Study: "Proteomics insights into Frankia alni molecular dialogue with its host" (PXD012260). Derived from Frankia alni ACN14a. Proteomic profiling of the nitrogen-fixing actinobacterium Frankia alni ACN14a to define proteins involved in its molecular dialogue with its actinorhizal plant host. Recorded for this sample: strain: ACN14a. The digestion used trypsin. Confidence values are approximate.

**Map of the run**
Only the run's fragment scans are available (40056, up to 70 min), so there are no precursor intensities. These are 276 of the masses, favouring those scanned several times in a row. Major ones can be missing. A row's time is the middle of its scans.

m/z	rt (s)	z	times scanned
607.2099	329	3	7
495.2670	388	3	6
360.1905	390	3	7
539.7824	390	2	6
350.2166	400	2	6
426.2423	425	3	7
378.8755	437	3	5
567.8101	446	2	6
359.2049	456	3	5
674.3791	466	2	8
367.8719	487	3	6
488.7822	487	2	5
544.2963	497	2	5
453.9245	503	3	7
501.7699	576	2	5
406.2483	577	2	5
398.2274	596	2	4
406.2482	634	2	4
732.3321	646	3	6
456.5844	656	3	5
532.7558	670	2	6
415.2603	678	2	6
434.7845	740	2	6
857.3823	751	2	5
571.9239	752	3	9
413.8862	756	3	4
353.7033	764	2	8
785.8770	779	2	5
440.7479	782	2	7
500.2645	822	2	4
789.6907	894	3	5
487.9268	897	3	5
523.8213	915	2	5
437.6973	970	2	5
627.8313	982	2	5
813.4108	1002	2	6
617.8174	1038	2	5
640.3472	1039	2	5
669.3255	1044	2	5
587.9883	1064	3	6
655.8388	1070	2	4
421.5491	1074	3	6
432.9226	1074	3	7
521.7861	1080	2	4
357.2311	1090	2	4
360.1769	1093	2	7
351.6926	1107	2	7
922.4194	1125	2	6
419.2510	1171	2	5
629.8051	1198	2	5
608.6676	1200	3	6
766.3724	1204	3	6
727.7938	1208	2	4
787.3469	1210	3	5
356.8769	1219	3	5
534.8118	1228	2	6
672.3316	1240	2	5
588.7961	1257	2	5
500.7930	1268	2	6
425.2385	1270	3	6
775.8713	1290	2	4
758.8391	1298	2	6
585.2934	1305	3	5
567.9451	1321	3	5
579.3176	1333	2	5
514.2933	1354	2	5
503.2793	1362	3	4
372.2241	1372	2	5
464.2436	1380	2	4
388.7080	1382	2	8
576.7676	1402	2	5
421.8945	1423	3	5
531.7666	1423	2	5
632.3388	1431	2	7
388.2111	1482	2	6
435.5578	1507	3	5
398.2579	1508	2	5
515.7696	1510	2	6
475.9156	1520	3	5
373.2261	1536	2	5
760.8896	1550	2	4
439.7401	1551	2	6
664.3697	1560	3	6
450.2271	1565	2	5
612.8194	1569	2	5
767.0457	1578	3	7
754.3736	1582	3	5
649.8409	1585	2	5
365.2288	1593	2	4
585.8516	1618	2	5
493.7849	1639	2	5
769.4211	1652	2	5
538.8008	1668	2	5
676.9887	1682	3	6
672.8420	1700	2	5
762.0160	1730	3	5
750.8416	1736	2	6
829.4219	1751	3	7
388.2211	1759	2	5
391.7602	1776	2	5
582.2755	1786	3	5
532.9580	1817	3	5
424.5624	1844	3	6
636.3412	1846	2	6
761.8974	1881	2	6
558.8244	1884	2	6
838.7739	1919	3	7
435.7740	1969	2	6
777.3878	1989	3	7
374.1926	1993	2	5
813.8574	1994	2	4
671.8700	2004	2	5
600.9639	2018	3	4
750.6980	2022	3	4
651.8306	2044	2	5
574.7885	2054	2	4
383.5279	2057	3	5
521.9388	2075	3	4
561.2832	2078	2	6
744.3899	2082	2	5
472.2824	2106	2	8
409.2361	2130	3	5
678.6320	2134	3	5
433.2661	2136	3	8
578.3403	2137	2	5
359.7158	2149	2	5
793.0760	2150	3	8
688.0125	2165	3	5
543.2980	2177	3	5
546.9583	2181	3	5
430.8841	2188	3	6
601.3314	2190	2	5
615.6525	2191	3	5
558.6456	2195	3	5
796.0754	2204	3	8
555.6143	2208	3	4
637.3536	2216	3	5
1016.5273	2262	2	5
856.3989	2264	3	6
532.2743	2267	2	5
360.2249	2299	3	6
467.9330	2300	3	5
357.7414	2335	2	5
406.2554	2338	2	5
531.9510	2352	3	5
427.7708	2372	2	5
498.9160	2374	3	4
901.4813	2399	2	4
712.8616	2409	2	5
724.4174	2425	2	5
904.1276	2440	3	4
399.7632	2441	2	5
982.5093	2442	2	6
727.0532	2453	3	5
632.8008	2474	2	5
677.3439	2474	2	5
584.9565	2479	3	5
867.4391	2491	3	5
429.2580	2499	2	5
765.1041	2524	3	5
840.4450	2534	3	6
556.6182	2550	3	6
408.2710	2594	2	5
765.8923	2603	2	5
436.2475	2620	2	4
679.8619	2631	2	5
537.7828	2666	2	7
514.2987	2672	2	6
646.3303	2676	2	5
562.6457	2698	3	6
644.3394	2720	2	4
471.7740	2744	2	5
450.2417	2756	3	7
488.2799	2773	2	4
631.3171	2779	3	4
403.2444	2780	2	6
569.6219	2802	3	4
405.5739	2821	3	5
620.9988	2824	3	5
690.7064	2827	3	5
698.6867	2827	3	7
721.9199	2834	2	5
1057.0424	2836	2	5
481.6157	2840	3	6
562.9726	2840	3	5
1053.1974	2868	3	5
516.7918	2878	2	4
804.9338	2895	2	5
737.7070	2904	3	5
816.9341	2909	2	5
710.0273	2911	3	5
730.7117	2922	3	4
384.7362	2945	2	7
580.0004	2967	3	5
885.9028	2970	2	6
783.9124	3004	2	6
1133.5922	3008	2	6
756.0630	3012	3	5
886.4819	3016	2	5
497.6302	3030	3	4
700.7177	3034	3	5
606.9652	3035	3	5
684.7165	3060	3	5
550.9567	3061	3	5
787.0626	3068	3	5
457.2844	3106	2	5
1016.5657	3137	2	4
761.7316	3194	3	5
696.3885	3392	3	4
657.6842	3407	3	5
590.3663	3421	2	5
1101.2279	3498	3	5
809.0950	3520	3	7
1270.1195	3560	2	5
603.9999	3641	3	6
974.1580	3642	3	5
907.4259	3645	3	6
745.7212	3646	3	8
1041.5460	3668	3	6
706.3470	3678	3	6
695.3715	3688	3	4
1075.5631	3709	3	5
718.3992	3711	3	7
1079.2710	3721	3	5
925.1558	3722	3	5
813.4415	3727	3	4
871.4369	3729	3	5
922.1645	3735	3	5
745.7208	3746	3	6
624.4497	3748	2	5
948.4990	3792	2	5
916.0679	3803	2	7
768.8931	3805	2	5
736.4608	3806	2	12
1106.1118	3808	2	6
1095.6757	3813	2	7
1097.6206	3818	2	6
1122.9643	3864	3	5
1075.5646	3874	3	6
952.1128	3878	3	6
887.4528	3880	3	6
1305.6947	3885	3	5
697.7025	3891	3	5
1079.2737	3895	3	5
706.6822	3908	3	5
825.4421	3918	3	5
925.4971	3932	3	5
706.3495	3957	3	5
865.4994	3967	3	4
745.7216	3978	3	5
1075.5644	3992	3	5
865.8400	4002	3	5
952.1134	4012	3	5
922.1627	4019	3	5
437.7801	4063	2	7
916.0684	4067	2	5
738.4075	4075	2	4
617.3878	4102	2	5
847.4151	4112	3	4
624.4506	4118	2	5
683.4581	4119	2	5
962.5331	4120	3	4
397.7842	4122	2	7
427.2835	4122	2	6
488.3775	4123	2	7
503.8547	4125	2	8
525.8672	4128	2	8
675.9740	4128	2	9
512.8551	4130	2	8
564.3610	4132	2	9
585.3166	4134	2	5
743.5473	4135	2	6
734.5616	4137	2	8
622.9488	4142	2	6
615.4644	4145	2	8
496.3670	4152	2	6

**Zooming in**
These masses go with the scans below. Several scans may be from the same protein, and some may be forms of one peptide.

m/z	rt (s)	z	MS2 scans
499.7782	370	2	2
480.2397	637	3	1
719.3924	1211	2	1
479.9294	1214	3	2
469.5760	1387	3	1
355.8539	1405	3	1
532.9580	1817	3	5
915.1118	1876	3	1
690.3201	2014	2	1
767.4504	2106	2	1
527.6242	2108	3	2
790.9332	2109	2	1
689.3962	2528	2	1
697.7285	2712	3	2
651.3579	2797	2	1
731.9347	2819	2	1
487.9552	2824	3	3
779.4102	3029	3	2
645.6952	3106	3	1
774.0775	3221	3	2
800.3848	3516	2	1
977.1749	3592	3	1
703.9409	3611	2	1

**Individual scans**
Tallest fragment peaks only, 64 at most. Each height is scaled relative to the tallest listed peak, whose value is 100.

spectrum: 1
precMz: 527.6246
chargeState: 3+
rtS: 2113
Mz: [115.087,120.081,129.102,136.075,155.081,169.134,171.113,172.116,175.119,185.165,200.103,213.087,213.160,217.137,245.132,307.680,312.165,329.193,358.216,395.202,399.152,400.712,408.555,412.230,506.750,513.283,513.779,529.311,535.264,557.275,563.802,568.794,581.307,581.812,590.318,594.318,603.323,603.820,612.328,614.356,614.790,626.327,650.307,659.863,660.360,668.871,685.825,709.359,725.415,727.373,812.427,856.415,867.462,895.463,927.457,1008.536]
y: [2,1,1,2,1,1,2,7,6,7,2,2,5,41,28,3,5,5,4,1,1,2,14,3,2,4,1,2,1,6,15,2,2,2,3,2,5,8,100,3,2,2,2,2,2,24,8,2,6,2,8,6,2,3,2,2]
Interpreted peaks: 175.119 y1 +R, 329.193 y3 +PG, 529.311 y5 +TV, 812.427 y8 +PGE, 513.283 y10++ +GR, 563.802 y11++ +T, 612.328 y12++ +P, 408.555 y12+++, 668.871 y13++ +L, 725.415 y14++ +L, 245.132 b2 +ML, 358.216 b3 +L, 312.165 y3-NH3, 603.323 y12-H2O++, 603.820 y12-NH3++, 659.863 y13-H2O++, 660.360 y13-NH3++, 568.794 b11-NH3++, 217.137 a2, 155.081 int. PG, 412.230 int. PTGR
Candidate: MLLPTGRPGETVPGR
Probability correct: 99%
Protein: DUF3710 domain-containing protein (FRAAL2081, Q0RP05)

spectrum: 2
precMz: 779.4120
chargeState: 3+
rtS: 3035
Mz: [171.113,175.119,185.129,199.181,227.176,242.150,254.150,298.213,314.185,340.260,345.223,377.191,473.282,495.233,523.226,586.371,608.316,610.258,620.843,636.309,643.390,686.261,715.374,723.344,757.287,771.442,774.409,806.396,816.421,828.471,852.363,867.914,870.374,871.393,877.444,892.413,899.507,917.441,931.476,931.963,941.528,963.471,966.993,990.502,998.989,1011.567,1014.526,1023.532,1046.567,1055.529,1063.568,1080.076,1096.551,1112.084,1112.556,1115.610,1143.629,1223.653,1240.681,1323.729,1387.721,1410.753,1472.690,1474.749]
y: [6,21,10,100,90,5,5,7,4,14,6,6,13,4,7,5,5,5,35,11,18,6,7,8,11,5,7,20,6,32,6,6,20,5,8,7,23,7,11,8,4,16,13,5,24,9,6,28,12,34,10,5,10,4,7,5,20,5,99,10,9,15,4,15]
Interpreted peaks: 175.119 y1 +R, 345.223 y3 +GL, 473.282 y5 +GA, 586.371 y6 +L, 643.390 y7 +G, 771.442 y8 +Q, 828.471 y9 +G, 899.507 y10 +A, 1046.567 y11 +F, 1143.629 y12 +P, 1240.681 y13 +P, 620.843 y13++, 1387.721 y14 +M[+15.9949], 1474.749 y15 +S, 877.444 y18++ +AAH, 963.471 y20++ +GD, 998.989 y21++ +A, 1055.529 y22++ +L, 227.176 b2 +IL, 340.260 b3 +L, 1096.551 b11, 1223.653 y13-NH3, 1410.753 y15-CH4SO, 931.476 y20-CH4SO++, 966.993 y21-CH4SO++, 1023.532 y22-CH4SO++, 199.181 a2, 171.113 int. GL, 185.129 int. LA, 242.150 int. LAG, 298.213 int. LLA
Candidate: ILLAGDAAHSM[+15.9949]PPFAGQGLGAGLR
Probability correct: 99%
Protein: 3-(3-hydroxy-phenyl)propionate hydroxylase, FAD/NAD(P)-binding (FRAAL2325, Q0RNB5)

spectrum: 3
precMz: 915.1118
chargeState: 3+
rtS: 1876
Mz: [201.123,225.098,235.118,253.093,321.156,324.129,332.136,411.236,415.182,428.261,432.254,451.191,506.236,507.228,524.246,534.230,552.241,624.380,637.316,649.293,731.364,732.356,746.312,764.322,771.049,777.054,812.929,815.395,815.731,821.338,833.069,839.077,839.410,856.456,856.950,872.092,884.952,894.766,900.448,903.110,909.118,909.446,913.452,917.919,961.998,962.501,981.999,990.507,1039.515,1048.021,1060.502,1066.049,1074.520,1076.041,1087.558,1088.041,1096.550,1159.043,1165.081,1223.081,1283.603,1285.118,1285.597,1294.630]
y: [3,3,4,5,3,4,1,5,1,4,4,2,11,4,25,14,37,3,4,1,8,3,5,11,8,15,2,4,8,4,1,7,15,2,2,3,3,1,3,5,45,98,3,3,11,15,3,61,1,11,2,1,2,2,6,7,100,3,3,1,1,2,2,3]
Interpreted peaks: 428.261 y4, 624.380 y6 +PV, 812.929 y17++, 856.456 y18++ +S, 884.952 y19++ +G, 961.998 y21++ +PG, 990.507 y22++ +G, 1048.021 y23++ +D, 1096.550 y24++ +P, 1165.081 y25++ +H, 815.395 y26+++ +D, 839.077 y27+++ +A, 872.092 y28+++ +V, 415.182 b4, 552.241 b5 +H, 649.293 b6 +P, 764.322 b7 +D, 821.338 b8 +G, 917.919 b20++, 1285.118 b28++, 411.236 y4-NH3, 981.999 y22-NH3++, 1039.515 y23-NH3++, 1088.041 y24-NH3++, 534.230 b5-H2O, 746.312 b7-H2O, 201.123 a2, 524.246 a5, 909.118 prec-H2O+++, 909.446 prec-NH3+++, 225.098 int. DH-CO, 235.118 int. HP, 253.093 int. DH, 324.129 int. ADH, 815.731 y26+++ 13C, 839.410 y27+++ 13C, 856.950 y18++ 13C, 962.501 y21++ 13C
Candidate: EVADHPDGPGGSATAATSGRPGMPVPGVR
Probability correct: 90%
Protein: DUF3710 domain-containing protein (FRAAL2081, Q0RP05)

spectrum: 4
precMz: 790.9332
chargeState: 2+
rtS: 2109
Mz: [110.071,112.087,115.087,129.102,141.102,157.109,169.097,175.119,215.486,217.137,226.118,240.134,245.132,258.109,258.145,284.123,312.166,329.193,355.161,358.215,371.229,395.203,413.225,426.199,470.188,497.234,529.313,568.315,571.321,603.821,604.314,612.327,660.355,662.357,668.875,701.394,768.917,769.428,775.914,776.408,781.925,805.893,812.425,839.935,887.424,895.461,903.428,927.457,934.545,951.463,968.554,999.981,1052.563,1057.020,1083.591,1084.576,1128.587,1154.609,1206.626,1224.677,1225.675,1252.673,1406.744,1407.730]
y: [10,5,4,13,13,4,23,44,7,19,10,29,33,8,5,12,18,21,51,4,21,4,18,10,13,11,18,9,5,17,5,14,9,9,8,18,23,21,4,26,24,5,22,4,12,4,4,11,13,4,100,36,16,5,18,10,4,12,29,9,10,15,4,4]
The same neutral mass as scan 1, at another charge and at about the same time. The peaks in common include that scan's b2, b3, y1, y3, y5, y8, y12++ and y13++.
Interpreted peaks: 175.119 y1 +R, 329.193 y3 +PG, 529.313 y5 +TV, 812.425 y8 +PGE, 612.327 y12++, 668.875 y13++ +L, 245.132 b2 +ML, 358.215 b3 +L, 1052.563 b10, 1252.673 b12 +TV, 1406.744 b14 +PG, 157.109 y1-H2O, 312.166 y3-NH3, 1206.626 y12-NH3, 603.821 y12-NH3++, 660.355 y13-NH3++, 217.137 a2, 1224.677 a12, 781.925 prec-H2O++, 284.123 int. PGE, 112.087 immonium R-NH3, 1225.675 a12 13C
Candidate: MLLPTGRPGETVPGR
Probability correct: 90%
Protein: DUF3710 domain-containing protein (FRAAL2081, Q0RP05)
Likely also present: AADPAADPAVSSPAALR (2+), giving 258.109 b3, 355.161 b4, 426.199 b5, 497.234 b6, 701.394 y7, 968.554 y10, 1154.609 y12

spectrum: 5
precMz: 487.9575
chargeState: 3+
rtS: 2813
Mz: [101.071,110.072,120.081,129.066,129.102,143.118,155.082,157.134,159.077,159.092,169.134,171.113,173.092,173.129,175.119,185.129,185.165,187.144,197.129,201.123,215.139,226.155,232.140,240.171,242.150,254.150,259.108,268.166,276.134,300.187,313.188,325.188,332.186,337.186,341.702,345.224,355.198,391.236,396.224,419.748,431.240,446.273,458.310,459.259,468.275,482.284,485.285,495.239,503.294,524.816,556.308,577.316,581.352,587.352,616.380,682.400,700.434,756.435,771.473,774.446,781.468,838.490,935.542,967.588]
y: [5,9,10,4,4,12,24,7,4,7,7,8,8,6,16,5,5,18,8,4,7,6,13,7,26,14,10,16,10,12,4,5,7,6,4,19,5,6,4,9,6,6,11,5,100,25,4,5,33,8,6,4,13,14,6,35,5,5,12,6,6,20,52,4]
Interpreted peaks: 175.119 y1 +R, 232.140 y2 +G, 345.224 y3 +L, 482.284 y4 +H, 581.352 y5 +V, 682.400 y6 +T, 341.702 y6++, 781.468 y7 +V, 391.236 y7++, 838.490 y8 +G, 419.748 y8++, 935.542 y9 +P, 468.275 y9++, 524.816 y10++ +L, 129.066 b2 +AG, 242.150 b3 +I, 313.188 b4 +A, 396.224 b5-H2O, 101.071 a2, 143.118 int. GI-CO, 155.082 int. PG, 157.134 int. IA-CO, 171.113 int. GI, 173.092 int. AT, 173.129 int. VT-CO, 185.129 int. IA, 187.144 int. TL-CO, 197.129 int. TL-H2O, 201.123 int. VT, 215.139 int. TL, 254.150 int. PGV, 268.166 int. LPG, 355.198 int. PGVT, 110.072 immonium H
Candidate: AGIATLPGVTVHLGR
Probability correct: 99%
Protein: 3-(3-hydroxy-phenyl)propionate hydroxylase, FAD/NAD(P)-binding (FRAAL2325, Q0RNB5)

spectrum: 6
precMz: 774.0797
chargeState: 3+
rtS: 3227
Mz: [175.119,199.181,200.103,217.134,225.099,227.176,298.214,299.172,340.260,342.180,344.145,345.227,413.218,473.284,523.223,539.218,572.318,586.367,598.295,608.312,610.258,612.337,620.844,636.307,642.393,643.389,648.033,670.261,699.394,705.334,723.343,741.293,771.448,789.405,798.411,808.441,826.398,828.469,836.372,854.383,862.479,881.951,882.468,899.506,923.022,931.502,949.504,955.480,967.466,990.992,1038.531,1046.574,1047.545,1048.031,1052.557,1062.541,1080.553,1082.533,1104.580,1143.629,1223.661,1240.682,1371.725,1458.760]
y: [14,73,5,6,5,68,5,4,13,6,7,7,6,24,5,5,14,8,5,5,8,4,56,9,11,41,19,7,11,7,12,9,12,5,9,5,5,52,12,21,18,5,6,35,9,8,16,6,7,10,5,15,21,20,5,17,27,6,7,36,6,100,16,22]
Compared with scan 2, this peptide measures about 16.00 Da lighter. Recurring here: scan 2's y7, y8, y9, y10, y11, y12, y13 and y13++. Shifted by that mass, divided by the ion's charge: scan 2's b11 to 1080.553, y14 to 1371.725, y15 to 1458.760, y20++ to 955.480, y21++ to 990.992.
Interpreted peaks: 175.119 y1 +R, 345.227 y3 +GL, 473.284 y5 +GA, 586.367 y6 +L, 643.389 y7 +G, 771.448 y8 +Q, 828.469 y9 +G, 899.506 y10 +A, 1046.574 y11 +F, 1143.629 y12 +P, 572.318 y12++, 1240.682 y13 +P, 620.844 y13++, 1371.725 y14 +M, 1458.760 y15 +S, 798.411 y16++ +H, 955.480 y20++, 990.992 y21++ +A, 227.176 b2 +IL, 340.260 b3 +L, 862.479 b9, 949.504 b10 +S, 1080.553 b11 +M, 1223.661 y13-NH3, 612.337 y13-NH3++, 789.405 y16-H2O++, 1038.531 y22-H2O++, 931.502 b10-H2O, 1062.541 b11-H2O, 199.181 a2, 1052.557 a11, 225.099 int. HS, 298.214 int. LLA, 299.172 int. QGL, 342.180 int. PPF, 413.218 int. PPFA
Candidate: ILLAGDAAHSMPPFAGQGLGAGLR
Probability correct: 99%
Protein: 3-(3-hydroxy-phenyl)propionate hydroxylase, FAD/NAD(P)-binding (FRAAL2325, Q0RNB5)

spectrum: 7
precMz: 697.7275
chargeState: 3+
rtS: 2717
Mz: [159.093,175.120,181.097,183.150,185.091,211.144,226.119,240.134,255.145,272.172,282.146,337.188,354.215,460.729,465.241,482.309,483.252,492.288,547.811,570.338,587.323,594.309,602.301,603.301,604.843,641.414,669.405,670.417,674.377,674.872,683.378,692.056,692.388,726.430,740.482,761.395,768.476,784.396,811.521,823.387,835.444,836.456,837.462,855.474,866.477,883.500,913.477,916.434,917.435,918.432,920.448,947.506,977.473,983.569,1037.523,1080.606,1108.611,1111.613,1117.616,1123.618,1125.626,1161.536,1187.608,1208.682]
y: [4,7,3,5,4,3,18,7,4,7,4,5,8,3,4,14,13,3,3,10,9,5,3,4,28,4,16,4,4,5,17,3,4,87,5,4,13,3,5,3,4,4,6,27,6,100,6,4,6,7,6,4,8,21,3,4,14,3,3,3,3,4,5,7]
Interpreted peaks: 175.120 y1 +R, 272.172 y2 +P, 482.309 y4 +PL, 726.430 y6 +PF, 855.474 y7 +E, 983.569 y8 +K, 492.288 y8++, 1208.682 y10 +PQ, 604.843 y10++, 570.338 b6, 669.405 b7 +V, 768.476 b8 +V, 883.500 b9 +D, 1108.611 b11 +PQ, 683.378 b13++ +KE, 255.145 y2-NH3, 837.462 y7-H2O, 866.477 b9-NH3, 674.377 b13-H2O++, 674.872 b13-NH3++, 641.414 a7, 740.482 a8, 692.056 prec-NH3+++, 183.150 int. PL-CO, 211.144 int. PL, 226.119 int. PQ, 354.215 int. PQK, 692.388 prec-NH3+++ 13C
Candidate: RGLSVGVVDPQKEPFPLPR
Probability correct: 99%
Protein: 3-(3-hydroxy-phenyl)propionate hydroxylase, FAD/NAD(P)-binding (FRAAL2325, Q0RNB5)

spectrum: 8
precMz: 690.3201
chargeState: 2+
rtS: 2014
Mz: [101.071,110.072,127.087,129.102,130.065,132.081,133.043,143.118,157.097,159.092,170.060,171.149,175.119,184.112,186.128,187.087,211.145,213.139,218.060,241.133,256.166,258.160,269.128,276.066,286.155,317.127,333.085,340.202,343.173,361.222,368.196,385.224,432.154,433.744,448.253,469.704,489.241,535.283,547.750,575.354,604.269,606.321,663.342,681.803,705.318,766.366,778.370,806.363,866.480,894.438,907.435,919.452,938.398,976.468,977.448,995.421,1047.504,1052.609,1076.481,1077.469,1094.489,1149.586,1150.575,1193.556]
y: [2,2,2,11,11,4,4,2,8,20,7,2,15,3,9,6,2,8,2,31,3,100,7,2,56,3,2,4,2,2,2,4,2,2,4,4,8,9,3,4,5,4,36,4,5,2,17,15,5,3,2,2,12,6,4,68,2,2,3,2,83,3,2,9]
Interpreted peaks: 175.119 y1 +R, 361.222 y3 +SV, 448.253 y4 +S, 535.283 y5 +S, 606.321 y6 +A, 663.342 y7 +G, 778.370 y8 +D, 938.398 y9 +C[+57.0215], 469.704 y9++, 995.421 y10 +G, 1094.489 y11 +V, 547.750 y11++, 1193.556 y12 +V, 286.155 b2 +WV, 385.224 b3 +V, 1076.481 y11-H2O, 1077.469 y11-NH3, 258.160 a2, 681.803 prec-NH3++, 218.060 int. GC[+57.0215], 276.066 int. C[+57.0215]D, 317.127 int. VGC[+57.0215], 333.085 int. GC[+57.0215]D, 432.154 int. VGC[+57.0215]D, 133.043 immonium C(cam), 159.092 immonium W
Candidate: WVVGC[+57.0215]DGASSSVR
Probability correct: 99%
Protein: 3-(3-hydroxy-phenyl)propionate hydroxylase, FAD/NAD(P)-binding (FRAAL2325, Q0RNB5)
Likely also present: GVVPFHGAQQAGITTDAQDR (3+), giving 157.097 b2, 256.166 b3, 489.241 y4, 604.269 y5, 705.318 y6, 806.363 y7, 919.452 y8, 976.468 y9, 1047.504 y10, 1149.586 b12

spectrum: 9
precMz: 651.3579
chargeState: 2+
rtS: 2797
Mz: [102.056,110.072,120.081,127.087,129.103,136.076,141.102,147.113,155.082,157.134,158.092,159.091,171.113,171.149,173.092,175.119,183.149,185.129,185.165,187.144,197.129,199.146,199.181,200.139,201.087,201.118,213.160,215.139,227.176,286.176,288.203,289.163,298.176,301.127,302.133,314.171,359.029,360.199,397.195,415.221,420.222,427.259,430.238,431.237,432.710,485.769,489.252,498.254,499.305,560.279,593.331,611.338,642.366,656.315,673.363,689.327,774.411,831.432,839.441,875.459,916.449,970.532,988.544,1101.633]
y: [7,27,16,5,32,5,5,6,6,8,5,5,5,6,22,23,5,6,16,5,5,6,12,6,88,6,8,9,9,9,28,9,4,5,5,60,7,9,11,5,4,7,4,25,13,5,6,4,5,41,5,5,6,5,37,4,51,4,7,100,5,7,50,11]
Interpreted peaks: 175.119 y1 +R, 289.163 y3 +GG, 360.199 y4 +A, 431.237 y5 +A, 560.279 y6 +E, 673.363 y7 +I, 774.411 y8 +T, 875.459 y9 +T, 988.544 y10 +L, 1101.633 y11 +I, 201.087 b2 +AE, 314.171 b3 +I, 427.259 b4 +L, 158.092 y1-NH3, 970.532 y10-H2O, 485.769 y10-H2O++, 611.338 b6-H2O, 173.092 a2, 286.176 a3, 187.144 int. LT-CO, 197.129 int. LT-H2O, 199.181 int. IL-CO, 215.139 int. LT, 227.176 int. IL, 415.221 int. TIEA, 102.056 immonium E
Candidate: AEILTTIEAAGGR
Probability correct: 99%
Protein: DUF3710 domain-containing protein (FRAAL2081, Q0RP05)

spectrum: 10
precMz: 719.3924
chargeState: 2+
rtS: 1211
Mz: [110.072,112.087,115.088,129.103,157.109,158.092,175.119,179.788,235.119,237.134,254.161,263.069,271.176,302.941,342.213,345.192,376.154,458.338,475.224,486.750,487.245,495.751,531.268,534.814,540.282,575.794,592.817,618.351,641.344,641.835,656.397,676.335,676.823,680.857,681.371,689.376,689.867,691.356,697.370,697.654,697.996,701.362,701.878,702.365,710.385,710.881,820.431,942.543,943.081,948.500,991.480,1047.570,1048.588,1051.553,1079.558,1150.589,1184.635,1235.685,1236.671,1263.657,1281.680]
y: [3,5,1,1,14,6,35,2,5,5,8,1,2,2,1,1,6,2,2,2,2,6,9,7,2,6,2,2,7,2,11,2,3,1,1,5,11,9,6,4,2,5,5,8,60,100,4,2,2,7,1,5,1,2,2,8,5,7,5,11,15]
Interpreted peaks: 175.119 y1 +R, 948.500 y9, 1047.570 y10 +V, 1184.635 y11 +H, 592.817 y11++, 1281.680 y12 +P, 641.344 y12++, 254.161 b2 +RP, 618.351 b5 +HVQ, 689.376 b6 +A, 345.192 b6++, 820.431 b7 +M, 1079.558 b10 +TSA, 540.282 b10++, 1150.589 b11 +A, 575.794 b11++, 1263.657 b12 +L, 157.109 y1-H2O, 158.092 y1-NH3, 271.176 y2-NH3, 342.213 y3-NH3, 237.134 b2-NH3, 991.480 b9-NH3, 495.751 b9-H2O++, 531.268 b10-H2O++, 1051.553 a10, 710.385 prec-H2O++, 710.881 prec-NH3++, 235.119 int. PH, 110.072 immonium H, 112.087 immonium R-NH3
Candidate: RPHVQAMTSAALR
Probability correct: 99%
Protein: 3-(3-hydroxy-phenyl)propionate hydroxylase, FAD/NAD(P)-binding (FRAAL2325, Q0RNB5)

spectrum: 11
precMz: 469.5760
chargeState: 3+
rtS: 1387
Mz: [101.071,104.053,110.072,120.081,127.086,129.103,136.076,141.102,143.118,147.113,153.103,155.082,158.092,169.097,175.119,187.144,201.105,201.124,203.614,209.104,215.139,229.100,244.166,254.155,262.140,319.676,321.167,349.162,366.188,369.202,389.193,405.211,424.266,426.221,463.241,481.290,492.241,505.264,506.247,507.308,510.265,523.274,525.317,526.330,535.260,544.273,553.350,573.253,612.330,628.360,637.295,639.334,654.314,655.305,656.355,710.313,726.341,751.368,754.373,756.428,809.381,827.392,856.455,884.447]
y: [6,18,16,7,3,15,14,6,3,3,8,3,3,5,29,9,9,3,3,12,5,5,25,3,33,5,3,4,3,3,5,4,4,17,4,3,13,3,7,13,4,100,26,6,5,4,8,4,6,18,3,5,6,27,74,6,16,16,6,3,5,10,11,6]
Interpreted peaks: 175.119 y1 +R, 369.202 y3 +GH, 426.221 y4 +G, 523.274 y5 +P, 262.140 y5++, 654.314 y6 +M, 751.368 y7 +P, 424.266 b4, 525.317 b5 +T, 656.355 b6 +M, 884.447 b8 +PM, 158.092 y1-NH3, 506.247 y5-NH3, 507.308 b5-H2O, 254.155 b5-H2O++, 639.334 b6-NH3, 319.676 b6-H2O++, 628.360 a6, 856.455 a8, 127.086 int. PG-CO, 141.102 int. PA-CO, 155.082 int. PG, 169.097 int. PA, 201.105 int. MP-CO, 201.124 int. VT, 229.100 int. MP, 349.162 int. PGGH, 104.053 immonium M, 110.072 immonium H
Candidate: RPAVTMPMPGGHR
Probability correct: 99%
Protein: 3-(3-hydroxy-phenyl)propionate hydroxylase, FAD/NAD(P)-binding (FRAAL2325, Q0RNB5)

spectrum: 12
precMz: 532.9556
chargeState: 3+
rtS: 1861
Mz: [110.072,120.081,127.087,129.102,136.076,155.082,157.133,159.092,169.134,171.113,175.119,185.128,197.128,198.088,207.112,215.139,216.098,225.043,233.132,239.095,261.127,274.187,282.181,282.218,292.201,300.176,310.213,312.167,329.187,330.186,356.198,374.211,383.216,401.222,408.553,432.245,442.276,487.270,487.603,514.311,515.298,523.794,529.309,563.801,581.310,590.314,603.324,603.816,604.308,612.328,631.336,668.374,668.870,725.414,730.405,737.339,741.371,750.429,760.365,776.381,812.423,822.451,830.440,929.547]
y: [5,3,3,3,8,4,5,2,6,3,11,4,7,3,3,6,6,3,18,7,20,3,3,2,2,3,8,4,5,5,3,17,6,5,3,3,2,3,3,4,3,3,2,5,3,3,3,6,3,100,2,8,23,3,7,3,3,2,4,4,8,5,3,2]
Against scan 1, the neutral mass is about 15.99 Da heavier. Recurring here: scan 1's y1, y5, y8, y11++, y12++, y12+++, y13++ and y14++. Moved by the same mass: that scan's b2 to 261.127, b3 to 374.211.
Interpreted peaks: 175.119 y1 +R, 529.309 y5, 812.423 y8 +PGE, 563.801 y11++ +TGR, 612.328 y12++ +P, 408.553 y12+++, 668.870 y13++ +L, 725.414 y14++ +L, 261.127 b2 +M[+15.9949]L, 374.211 b3 +L, 312.167 y3-NH3, 603.324 y12-H2O++, 603.816 y12-NH3++, 197.128 b2-CH4SO, 310.213 b3-CH4SO, 356.198 b3-H2O, 233.132 a2, 127.087 int. PG-CO, 155.082 int. PG
Candidate: M[+15.9949]LLPTGRPGETVPGR
Probability correct: 99%
Protein: DUF3710 domain-containing protein (FRAAL2081, Q0RP05)

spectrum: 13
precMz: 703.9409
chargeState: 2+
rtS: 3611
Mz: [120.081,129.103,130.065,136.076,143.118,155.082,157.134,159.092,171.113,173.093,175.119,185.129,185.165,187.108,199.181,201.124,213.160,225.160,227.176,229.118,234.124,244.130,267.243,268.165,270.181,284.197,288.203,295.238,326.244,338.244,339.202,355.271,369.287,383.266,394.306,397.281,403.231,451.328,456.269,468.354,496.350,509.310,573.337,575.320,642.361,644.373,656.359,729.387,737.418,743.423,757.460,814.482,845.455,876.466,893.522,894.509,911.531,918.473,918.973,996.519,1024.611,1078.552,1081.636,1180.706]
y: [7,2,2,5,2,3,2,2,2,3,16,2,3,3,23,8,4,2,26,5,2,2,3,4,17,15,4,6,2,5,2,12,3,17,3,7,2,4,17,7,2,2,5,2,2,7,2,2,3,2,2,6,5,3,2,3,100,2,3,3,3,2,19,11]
Interpreted peaks: 175.119 y1 +R, 403.231 y3 +LD, 573.337 y5 +GL, 644.373 y6 +A, 757.460 y7 +L, 814.482 y8 +G, 911.531 y9 +P, 456.269 y9++, 1024.611 y10 +L, 1081.636 y11 +G, 1180.706 y12 +V, 227.176 b2 +LL, 326.244 b3 +V, 383.266 b4 +G, 496.350 b5 +L, 893.522 y9-H2O, 894.509 y9-NH3, 199.181 a2, 355.271 a4, 468.354 a5, 143.118 int. GL-CO, 155.082 int. PG, 157.134 int. LA-CO, 171.113 int. GL, 185.129 int. LA, 185.165 int. LV-CO, 201.124 int. LD-CO, 213.160 int. LV, 229.118 int. LD, 268.165 int. GLP, 270.181 int. LVG, 284.197 int. GLL, 339.202 int. PGLA, 509.310 int. PGLAGL
Candidate: LLVGLPGLAGLLDR
Probability correct: 99%
Protein: 3-(3-hydroxy-phenyl)propionate hydroxylase, FAD/NAD(P)-binding (FRAAL2325, Q0RNB5)

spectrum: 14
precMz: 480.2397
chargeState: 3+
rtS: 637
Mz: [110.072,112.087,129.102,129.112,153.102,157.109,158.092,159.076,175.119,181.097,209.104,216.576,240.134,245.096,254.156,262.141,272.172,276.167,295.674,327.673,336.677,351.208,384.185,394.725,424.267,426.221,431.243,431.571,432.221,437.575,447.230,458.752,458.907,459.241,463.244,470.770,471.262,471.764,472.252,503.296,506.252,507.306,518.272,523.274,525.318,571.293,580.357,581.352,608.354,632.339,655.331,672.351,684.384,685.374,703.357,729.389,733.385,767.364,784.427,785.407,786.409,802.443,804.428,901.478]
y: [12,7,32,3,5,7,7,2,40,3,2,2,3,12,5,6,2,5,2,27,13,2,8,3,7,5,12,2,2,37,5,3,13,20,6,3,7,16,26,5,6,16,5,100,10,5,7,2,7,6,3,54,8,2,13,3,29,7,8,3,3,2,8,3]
Compared with scan 11, the neutral mass is about 31.99 Da heavier. The peaks in common include scan 11's b4, b5, y1, y4, y5 and y5++.
Interpreted peaks: 175.119 y1 +R, 426.221 y4 +GGH, 523.274 y5 +P, 262.141 y5++, 767.364 y7 +PM[+15.9949], 384.185 y7++, 424.267 b4, 525.318 b5 +T, 672.351 b6 +M[+15.9949], 336.677 b6++, 157.109 y1-H2O, 158.092 y1-NH3, 506.252 y5-NH3, 507.306 b5-H2O, 608.354 b6-CH4SO, 327.673 b6-H2O++, 129.112 a1, 458.907 prec-CH4SO+++, 245.096 int. M[+15.9949]P, 110.072 immonium H, 112.087 immonium R-NH3, 459.241 prec-CH4SO+++ 13C
Candidate: RPAVTM[+15.9949]PM[+15.9949]PGGHR
Probability correct: 99%
Protein: 3-(3-hydroxy-phenyl)propionate hydroxylase, FAD/NAD(P)-binding (FRAAL2325, Q0RNB5)

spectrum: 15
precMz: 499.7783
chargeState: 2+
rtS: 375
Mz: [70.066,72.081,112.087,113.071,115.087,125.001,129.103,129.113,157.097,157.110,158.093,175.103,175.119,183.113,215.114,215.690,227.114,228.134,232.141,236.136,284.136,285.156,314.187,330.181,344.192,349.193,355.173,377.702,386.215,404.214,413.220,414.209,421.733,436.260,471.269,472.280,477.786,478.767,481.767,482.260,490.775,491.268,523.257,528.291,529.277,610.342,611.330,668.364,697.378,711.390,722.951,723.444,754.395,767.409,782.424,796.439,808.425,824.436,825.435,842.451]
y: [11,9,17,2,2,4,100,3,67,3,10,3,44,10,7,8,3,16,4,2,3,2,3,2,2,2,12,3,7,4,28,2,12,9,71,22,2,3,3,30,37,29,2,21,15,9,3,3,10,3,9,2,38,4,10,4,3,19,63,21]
Interpreted peaks: 175.119 y1 +R, 232.141 y2 +G, 471.269 y5 +PAA, 236.136 y5++, 314.187 y6++ +R, 386.215 y8++ +GS, 842.451 y9 +A, 421.733 y9++, 157.097 b2 +GV, 228.134 b3 +A, 285.156 b4 +G, 528.291 b6 +SR, 767.409 b9 +PAA, 824.436 b10 +G, 158.093 y1-NH3, 215.114 y2-NH3, 610.342 y6-NH3, 697.378 y7-NH3, 349.193 y7-NH3++, 754.395 y8-NH3, 377.702 y8-NH3++, 825.435 y9-NH3, 413.220 y9-NH3++, 404.214 b10-NH3++, 129.103 a2, 796.439 a10, 490.775 prec-H2O++, 491.268 prec-NH3++, 70.066 immonium P, 72.081 immonium V, 112.087 immonium R-NH3, 129.113 immonium R
Candidate: GVAGSRPAAGR
Probability correct: 99%
Protein: 3-(3-hydroxy-phenyl)propionate hydroxylase, FAD/NAD(P)-binding (FRAAL2325, Q0RNB5)

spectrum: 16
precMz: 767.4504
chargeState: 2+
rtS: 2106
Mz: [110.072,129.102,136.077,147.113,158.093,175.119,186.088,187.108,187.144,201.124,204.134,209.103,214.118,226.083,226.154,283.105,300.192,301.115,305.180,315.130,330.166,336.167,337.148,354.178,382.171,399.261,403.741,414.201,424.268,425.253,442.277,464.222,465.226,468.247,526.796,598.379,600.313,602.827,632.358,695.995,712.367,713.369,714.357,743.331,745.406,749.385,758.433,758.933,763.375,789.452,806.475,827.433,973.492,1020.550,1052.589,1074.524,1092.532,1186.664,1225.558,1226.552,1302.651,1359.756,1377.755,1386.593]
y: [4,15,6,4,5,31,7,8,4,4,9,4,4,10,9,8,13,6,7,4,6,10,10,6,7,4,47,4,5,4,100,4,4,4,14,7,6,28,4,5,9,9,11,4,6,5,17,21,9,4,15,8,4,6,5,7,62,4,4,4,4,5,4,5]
Interpreted peaks: 175.119 y1 +R, 598.379 y5, 806.475 y7 +HA, 403.741 y7++, 187.108 b2 +SV, 300.192 b3 +L, 399.261 b4 +V, 158.093 y1-NH3, 789.452 y7-NH3, 758.933 prec-NH3++, 330.166 int. TLD, 424.268 int. PGLR, 110.072 immonium H
Candidate: SVLVTLDHAPGLRR
Probability correct: 90%
Protein: 3-(3-hydroxy-phenyl)propionate hydroxylase, FAD/NAD(P)-binding (FRAAL2325, Q0RNB5)
Likely also present: ENGVVNAEVC[+57.0215]SQC[+57.0215]HPFYTGK (3+), giving 147.113 y1, 204.134 y2, 301.115 b3, 305.180 y3, 468.247 y4, 712.367 y6

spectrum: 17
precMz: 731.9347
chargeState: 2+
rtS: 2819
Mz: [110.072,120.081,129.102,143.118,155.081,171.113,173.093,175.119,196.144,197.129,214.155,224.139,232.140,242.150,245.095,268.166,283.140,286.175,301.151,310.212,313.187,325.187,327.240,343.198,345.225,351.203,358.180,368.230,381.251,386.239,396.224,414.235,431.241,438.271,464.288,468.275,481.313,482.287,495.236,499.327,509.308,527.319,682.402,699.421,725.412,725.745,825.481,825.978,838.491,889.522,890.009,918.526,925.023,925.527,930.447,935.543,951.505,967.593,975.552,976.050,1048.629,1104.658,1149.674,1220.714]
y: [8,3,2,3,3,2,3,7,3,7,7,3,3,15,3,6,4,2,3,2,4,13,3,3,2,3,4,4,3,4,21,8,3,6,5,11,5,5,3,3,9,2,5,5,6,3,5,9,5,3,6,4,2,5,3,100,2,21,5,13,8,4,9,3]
Interpreted peaks: 175.119 y1 +R, 232.140 y2 +G, 345.225 y3 +L, 482.287 y4 +H, 682.402 y6 +TV, 838.491 y8 +GV, 935.543 y9 +P, 468.275 y9++, 1048.629 y10 +L, 1149.674 y11 +T, 1220.714 y12 +A, 242.150 b3 +AGI, 313.187 b4 +A, 414.235 b5 +T, 527.319 b6 +L, 224.139 b3-H2O, 396.224 b5-H2O, 509.308 b6-H2O, 214.155 a3, 386.239 a5, 499.327 a6, 143.118 int. GI-CO, 155.081 int. PG, 171.113 int. GI, 173.093 int. AT, 268.166 int. LPG, 286.175 int. IAT, 343.198 int. GIAT, 110.072 immonium H
Candidate: AGIATLPGVTVHLGR with an M+1 precursor
Probability correct: 99%
Protein: 3-(3-hydroxy-phenyl)propionate hydroxylase, FAD/NAD(P)-binding (FRAAL2325, Q0RNB5)

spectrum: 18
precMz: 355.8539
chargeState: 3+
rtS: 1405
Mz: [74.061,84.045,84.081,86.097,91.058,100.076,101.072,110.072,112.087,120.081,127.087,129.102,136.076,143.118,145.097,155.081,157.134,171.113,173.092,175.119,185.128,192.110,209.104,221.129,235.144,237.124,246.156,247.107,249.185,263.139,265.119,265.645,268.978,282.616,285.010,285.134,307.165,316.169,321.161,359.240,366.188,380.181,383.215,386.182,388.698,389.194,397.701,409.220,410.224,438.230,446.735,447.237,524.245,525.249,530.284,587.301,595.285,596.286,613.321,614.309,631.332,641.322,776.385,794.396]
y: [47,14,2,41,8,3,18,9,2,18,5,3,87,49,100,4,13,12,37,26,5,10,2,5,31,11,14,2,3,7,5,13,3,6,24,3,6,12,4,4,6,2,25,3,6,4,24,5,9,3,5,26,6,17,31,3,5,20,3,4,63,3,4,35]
Interpreted peaks: 175.119 y1 +R, 246.156 y2 +A, 383.215 y3 +H, 192.110 y3++, 530.284 y4 +F, 265.645 y4++, 631.332 y5 +T, 316.169 y5++, 794.396 y6 +Y, 397.701 y6++, 447.237 y7++ +V, 173.092 b2 +TA, 366.188 y3-NH3, 613.321 y5-H2O, 614.309 y5-NH3, 307.165 y5-H2O++, 776.385 y6-H2O, 388.698 y6-H2O++, 438.230 y7-H2O++, 155.081 b2-H2O, 74.061 a1, 145.097 a2, 143.118 int. AV-CO, 171.113 int. AV, 209.104 int. HA, 235.144 int. VY-CO, 237.124 int. YT-CO, 247.107 int. YT-H2O, 263.139 int. VY, 265.119 int. YT, 285.134 int. FH, 386.182 int. TFH, 110.072 immonium H, 112.087 immonium R-NH3, 120.081 immonium F, 136.076 immonium Y
Candidate: TAVYTFHAR
Probability correct: 99%
Protein: 3-(3-hydroxy-phenyl)propionate hydroxylase, FAD/NAD(P)-binding (FRAAL2325, Q0RNB5)

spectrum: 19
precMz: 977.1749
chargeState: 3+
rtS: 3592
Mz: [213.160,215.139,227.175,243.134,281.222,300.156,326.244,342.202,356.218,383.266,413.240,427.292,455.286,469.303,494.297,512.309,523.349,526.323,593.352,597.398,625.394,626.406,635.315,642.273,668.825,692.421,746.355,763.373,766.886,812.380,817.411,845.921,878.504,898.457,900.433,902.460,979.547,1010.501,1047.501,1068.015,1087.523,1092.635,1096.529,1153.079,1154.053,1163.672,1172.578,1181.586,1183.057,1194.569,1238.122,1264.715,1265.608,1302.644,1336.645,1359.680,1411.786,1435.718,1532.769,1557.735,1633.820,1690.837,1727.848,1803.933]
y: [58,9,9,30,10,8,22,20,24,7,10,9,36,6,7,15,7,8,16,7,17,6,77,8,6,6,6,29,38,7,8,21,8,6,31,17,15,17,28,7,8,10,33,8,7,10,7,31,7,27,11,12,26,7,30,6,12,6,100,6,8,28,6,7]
Interpreted peaks: 635.315 y5, 763.373 y6 +Q, 900.433 y7 +H, 1047.501 y8 +F, 1194.569 y9 +F, 1265.608 y10 +A, 1336.645 y11 +A, 668.825 y11++, 1435.718 y12 +V, 1532.769 y13 +P, 766.886 y13++, 1633.820 y14 +T, 817.411 y14++, 1690.837 y15 +G, 845.921 y15++, 1803.933 y16 +L, 902.460 y16++, 1010.501 y18++ +SE, 1068.015 y19++ +D, 1096.529 y20++ +G, 1181.586 y22++ +GL, 1238.122 y23++ +L, 1302.644 y24++ +E, 213.160 b2 +VL, 326.244 b3 +I, 455.286 b4 +E, 625.394 b6 +LG, 1087.523 y20-H2O++, 1172.578 y22-H2O++, 979.547 b10-H2O, 427.292 a4, 597.398 a6, 227.175 int. LI, 300.156 int. ELG, 356.218 int. LIE, 413.240 int. IELG, 469.303 int. LIEL
Candidate: VLIELGLGDSELGTPVAAFFHQPSFER
Probability correct: 99%
Protein: 3-(3-hydroxy-phenyl)propionate hydroxylase, FAD/NAD(P)-binding (FRAAL2325, Q0RNB5)
Likely also present: ELDLAFTALTWVPLHAR (2+), giving 243.134 b2, 593.352 y5, 692.421 y6, 878.504 y7, 1092.635 y9, 1163.672 y10, 1264.715 y11, 1411.786 y12

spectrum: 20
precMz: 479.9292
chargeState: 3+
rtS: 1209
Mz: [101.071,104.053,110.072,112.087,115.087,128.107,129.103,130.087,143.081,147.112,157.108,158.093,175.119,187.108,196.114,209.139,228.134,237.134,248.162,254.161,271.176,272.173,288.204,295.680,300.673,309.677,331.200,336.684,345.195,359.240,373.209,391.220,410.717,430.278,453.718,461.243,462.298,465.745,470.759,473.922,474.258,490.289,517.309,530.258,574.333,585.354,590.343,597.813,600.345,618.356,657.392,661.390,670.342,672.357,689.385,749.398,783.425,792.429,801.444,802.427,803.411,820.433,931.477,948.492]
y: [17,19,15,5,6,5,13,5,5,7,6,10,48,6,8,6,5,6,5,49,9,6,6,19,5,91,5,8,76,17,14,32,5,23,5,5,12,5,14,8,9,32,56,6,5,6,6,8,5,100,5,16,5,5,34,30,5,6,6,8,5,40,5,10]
The same neutral mass as scan 10, at another charge and at about the same time. The peaks in common include that scan's b2, b6, b6++, b7, y1 and y9.
Interpreted peaks: 175.119 y1 +R, 288.204 y2 +L, 359.240 y3 +A, 430.278 y4 +A, 517.309 y5 +S, 749.398 y7 +MT, 948.492 y9 +QA, 254.161 b2 +RP, 391.220 b3 +H, 196.114 b3++, 490.289 b4 +V, 309.677 b5++ +Q, 689.385 b6 +A, 345.195 b6++, 820.433 b7 +M, 410.717 b7++, 461.243 b8++ +T, 157.108 y1-H2O, 158.093 y1-NH3, 271.176 y2-NH3, 465.745 y9-H2O++, 237.134 b2-NH3, 373.209 b3-H2O, 187.108 b3-H2O++, 300.673 b5-H2O++, 672.357 b6-NH3, 336.684 b6-NH3++, 661.390 a6, 792.429 a7, 473.922 prec-H2O+++, 474.258 prec-NH3+++, 115.087 int. AA-CO, 143.081 int. AA, 228.134 int. VQ, 101.071 immonium Q, 104.053 immonium M, 110.072 immonium H, 112.087 immonium R-NH3
Candidate: RPHVQAMTSAALR
Probability correct: 99%
Protein: 3-(3-hydroxy-phenyl)propionate hydroxylase, FAD/NAD(P)-binding (FRAAL2325, Q0RNB5)

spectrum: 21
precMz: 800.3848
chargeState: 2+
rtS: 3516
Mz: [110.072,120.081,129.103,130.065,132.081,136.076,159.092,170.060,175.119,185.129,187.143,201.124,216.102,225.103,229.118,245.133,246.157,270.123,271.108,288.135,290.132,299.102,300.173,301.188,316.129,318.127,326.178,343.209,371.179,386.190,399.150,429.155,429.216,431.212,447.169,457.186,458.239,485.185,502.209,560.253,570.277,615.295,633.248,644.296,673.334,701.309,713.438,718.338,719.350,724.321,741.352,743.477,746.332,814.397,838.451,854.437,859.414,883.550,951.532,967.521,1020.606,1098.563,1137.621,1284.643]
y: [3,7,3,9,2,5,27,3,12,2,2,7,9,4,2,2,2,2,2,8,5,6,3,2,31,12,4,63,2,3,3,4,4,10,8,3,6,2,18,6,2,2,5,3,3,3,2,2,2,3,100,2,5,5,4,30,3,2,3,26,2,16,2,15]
Interpreted peaks: 175.119 y1 +R, 246.157 y2 +A, 343.209 y3 +P, 458.239 y4 +D, 644.296 y6 +GE, 741.352 y7 +P, 371.179 y7++, 854.437 y8 +L, 967.521 y9 +L, 1098.563 y10 +M, 1284.643 y11 +W, 316.129 b2 +WE, 502.209 b3 +W, 633.248 b4 +M, 746.332 b5 +L, 859.414 b6 +L, 326.178 y3-NH3, 724.321 y7-NH3, 288.135 a2, 718.338 a5, 245.133 int. ML, 290.132 int. WM-CO, 318.127 int. WM, 399.150 int. PGED, 431.212 int. WML, 447.169 int. EWM, 560.253 int. EWML, 159.092 immonium W
Candidate: WEWMLLPGEDPAR
Probability correct: 99%
Protein: 3-(3-hydroxy-phenyl)propionate hydroxylase, FAD/NAD(P)-binding (FRAAL2325, Q0RNB5)

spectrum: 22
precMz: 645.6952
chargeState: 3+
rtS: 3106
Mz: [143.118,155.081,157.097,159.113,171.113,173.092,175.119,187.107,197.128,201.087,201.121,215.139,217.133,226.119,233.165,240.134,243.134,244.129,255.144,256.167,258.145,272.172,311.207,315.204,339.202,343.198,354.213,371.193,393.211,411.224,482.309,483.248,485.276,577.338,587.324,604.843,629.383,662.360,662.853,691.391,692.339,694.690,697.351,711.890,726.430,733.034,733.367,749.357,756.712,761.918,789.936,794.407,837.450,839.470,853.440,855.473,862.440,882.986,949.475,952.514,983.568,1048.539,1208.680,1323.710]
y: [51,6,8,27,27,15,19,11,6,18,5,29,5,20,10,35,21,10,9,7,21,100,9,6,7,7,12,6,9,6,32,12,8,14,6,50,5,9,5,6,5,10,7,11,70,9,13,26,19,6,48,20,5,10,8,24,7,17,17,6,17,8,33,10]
Relative to scan 7, the neutral mass is about 156.10 Da lighter. Shared peaks include that scan's y1, y2, y4, y6, y7, y8, y10 and y10++. Shifted by that mass: scan 7's b11 to 952.514 (b10 here).
Interpreted peaks: 175.119 y1 +R, 272.172 y2 +P, 482.309 y4 +PL, 629.383 y5 +F, 726.430 y6 +P, 855.473 y7 +E, 983.568 y8 +K, 1208.680 y10 +PQ, 604.843 y10++, 1323.710 y11 +D, 662.360 y11++, 711.890 y12++ +V, 789.936 y14++ +GV, 839.470 y15++ +V, 882.986 y16++ +S, 171.113 b2 +GL, 258.145 b3 +S, 952.514 b10, 255.144 y2-NH3, 240.134 b3-H2O, 339.202 b4-H2O, 143.118 a2, 157.097 int. VG, 159.113 int. SV-CO, 187.107 int. SV, 201.121 int. LS, 226.119 int. PQ, 244.129 int. SVG, 256.167 int. VGV, 343.198 int. SVGV, 354.213 int. PQK, 371.193 int. GVVD, 411.224 int. VVDP
Candidate: GLSVGVVDPQKEPFPLPR
Probability correct: 99%
Protein: 3-(3-hydroxy-phenyl)propionate hydroxylase, FAD/NAD(P)-binding (FRAAL2325, Q0RNB5)

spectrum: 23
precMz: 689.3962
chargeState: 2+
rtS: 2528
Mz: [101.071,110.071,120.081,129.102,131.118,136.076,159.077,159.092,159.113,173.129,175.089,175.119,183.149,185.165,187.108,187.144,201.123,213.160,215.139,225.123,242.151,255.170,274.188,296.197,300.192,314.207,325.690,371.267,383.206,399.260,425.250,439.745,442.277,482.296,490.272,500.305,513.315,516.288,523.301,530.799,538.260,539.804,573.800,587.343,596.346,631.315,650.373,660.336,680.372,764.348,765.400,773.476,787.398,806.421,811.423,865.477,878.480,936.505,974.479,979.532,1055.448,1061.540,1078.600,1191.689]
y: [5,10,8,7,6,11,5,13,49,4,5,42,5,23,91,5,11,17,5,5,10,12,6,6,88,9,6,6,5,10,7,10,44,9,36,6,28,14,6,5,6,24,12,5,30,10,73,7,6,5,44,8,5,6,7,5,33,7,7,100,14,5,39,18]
Relative to scan 16, the neutral mass is about 156.11 Da lighter. Recurring here: that scan's b2, b3, b4 and y1. Shifted by that mass, divided by the ion's charge: that scan's y5 to 442.277 (y4 here), y7 to 650.373 (y6 here), y7++ to 325.690 (y6++ here).
Interpreted peaks: 175.119 y1 +R, 442.277 y4 +PGL, 513.315 y5 +A, 650.373 y6 +H, 325.690 y6++, 765.400 y7 +D, 383.206 y7++, 878.480 y8 +L, 439.745 y8++, 979.532 y9 +T, 490.272 y9++, 1078.600 y10 +V, 539.804 y10++, 1191.689 y11 +L, 596.346 y11++, 187.108 b2 +SV, 300.192 b3 +L, 399.260 b4 +V, 500.305 b5 +T, 865.477 b8 +LDH, 425.250 y4-NH3, 530.799 y10-H2O++, 587.343 y11-H2O++, 482.296 b5-H2O, 159.113 a2, 371.267 a4, 173.129 int. VT-CO, 185.165 int. VL-CO, 187.144 int. TL-CO, 201.123 int. VT, 213.160 int. VL, 215.139 int. TL, 296.197 int. LVT-H2O, 314.207 int. LVT, 110.071 immonium H
Candidate: SVLVTLDHAPGLR
Probability correct: 99%
Protein: 3-(3-hydroxy-phenyl)propionate hydroxylase, FAD/NAD(P)-binding (FRAAL2325, Q0RNB5)

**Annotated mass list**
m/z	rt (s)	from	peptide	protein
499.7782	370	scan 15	GVAGSRPAAGR	3-(3-hydroxy-phenyl)propionate hydroxylase, FAD/NAD(P)-binding (Q0RNB5)
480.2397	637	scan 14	RPAVTM[+15.9949]PM[+15.9949]PGGHR	3-(3-hydroxy-phenyl)propionate hydroxylase, FAD/NAD(P)-binding (Q0RNB5)
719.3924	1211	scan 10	RPHVQAMTSAALR	3-(3-hydroxy-phenyl)propionate hydroxylase, FAD/NAD(P)-binding (Q0RNB5)
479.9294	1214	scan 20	RPHVQAMTSAALR	3-(3-hydroxy-phenyl)propionate hydroxylase, FAD/NAD(P)-binding (Q0RNB5)
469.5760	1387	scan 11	RPAVTMPMPGGHR	3-(3-hydroxy-phenyl)propionate hydroxylase, FAD/NAD(P)-binding (Q0RNB5)
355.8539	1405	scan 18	TAVYTFHAR	3-(3-hydroxy-phenyl)propionate hydroxylase, FAD/NAD(P)-binding (Q0RNB5)
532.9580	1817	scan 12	M[+15.9949]LLPTGRPGETVPGR	DUF3710 domain-containing protein (Q0RP05)
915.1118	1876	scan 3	EVADHPDGPGGSATAATSGRPGMPVPGVR	DUF3710 domain-containing protein (Q0RP05)
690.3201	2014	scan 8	WVVGC[+57.0215]DGASSSVR	3-(3-hydroxy-phenyl)propionate hydroxylase, FAD/NAD(P)-binding (Q0RNB5)
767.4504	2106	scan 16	SVLVTLDHAPGLRR	3-(3-hydroxy-phenyl)propionate hydroxylase, FAD/NAD(P)-binding (Q0RNB5)
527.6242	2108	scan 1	MLLPTGRPGETVPGR	DUF3710 domain-containing protein (Q0RP05)
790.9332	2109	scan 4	MLLPTGRPGETVPGR	DUF3710 domain-containing protein (Q0RP05)
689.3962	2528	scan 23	SVLVTLDHAPGLR	3-(3-hydroxy-phenyl)propionate hydroxylase, FAD/NAD(P)-binding (Q0RNB5)
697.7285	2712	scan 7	RGLSVGVVDPQKEPFPLPR	3-(3-hydroxy-phenyl)propionate hydroxylase, FAD/NAD(P)-binding (Q0RNB5)
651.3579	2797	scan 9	AEILTTIEAAGGR	DUF3710 domain-containing protein (Q0RP05)
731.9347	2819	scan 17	AGIATLPGVTVHLGR with an M+1 precursor	3-(3-hydroxy-phenyl)propionate hydroxylase, FAD/NAD(P)-binding (Q0RNB5)
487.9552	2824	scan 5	AGIATLPGVTVHLGR	3-(3-hydroxy-phenyl)propionate hydroxylase, FAD/NAD(P)-binding (Q0RNB5)
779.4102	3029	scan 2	ILLAGDAAHSM[+15.9949]PPFAGQGLGAGLR	3-(3-hydroxy-phenyl)propionate hydroxylase, FAD/NAD(P)-binding (Q0RNB5)
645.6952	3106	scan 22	GLSVGVVDPQKEPFPLPR	3-(3-hydroxy-phenyl)propionate hydroxylase, FAD/NAD(P)-binding (Q0RNB5)
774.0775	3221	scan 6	ILLAGDAAHSMPPFAGQGLGAGLR	3-(3-hydroxy-phenyl)propionate hydroxylase, FAD/NAD(P)-binding (Q0RNB5)
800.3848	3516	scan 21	WEWMLLPGEDPAR	3-(3-hydroxy-phenyl)propionate hydroxylase, FAD/NAD(P)-binding (Q0RNB5)
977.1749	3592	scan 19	VLIELGLGDSELGTPVAAFFHQPSFER	3-(3-hydroxy-phenyl)propionate hydroxylase, FAD/NAD(P)-binding (Q0RNB5)
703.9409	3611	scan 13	LLVGLPGLAGLLDR	3-(3-hydroxy-phenyl)propionate hydroxylase, FAD/NAD(P)-binding (Q0RNB5)

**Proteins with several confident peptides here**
- Scans 1, 3, 4, 9 and 12: 3 peptides of DUF3710 domain-containing protein (FRAAL2081, Q0RP05). These scans cover residues 108-120, 132-146 and 204-232 of its 237 residues.
- Scans 2, 5, 6, 7, 8, 10, 11, 13, 14, 15, 16, 17, 18, 19, 20, 21, 22 and 23: 14 peptides of 3-(3-hydroxy-phenyl)propionate hydroxylase, FAD/NAD(P)-binding (FRAAL2325, Q0RNB5). These scans cover residues 47-65, 76-89, 105-131, 135-149, 199-211, 252-277, 302-310, 320-343, 373-385, 403-416 and 432-442 of its 565 residues.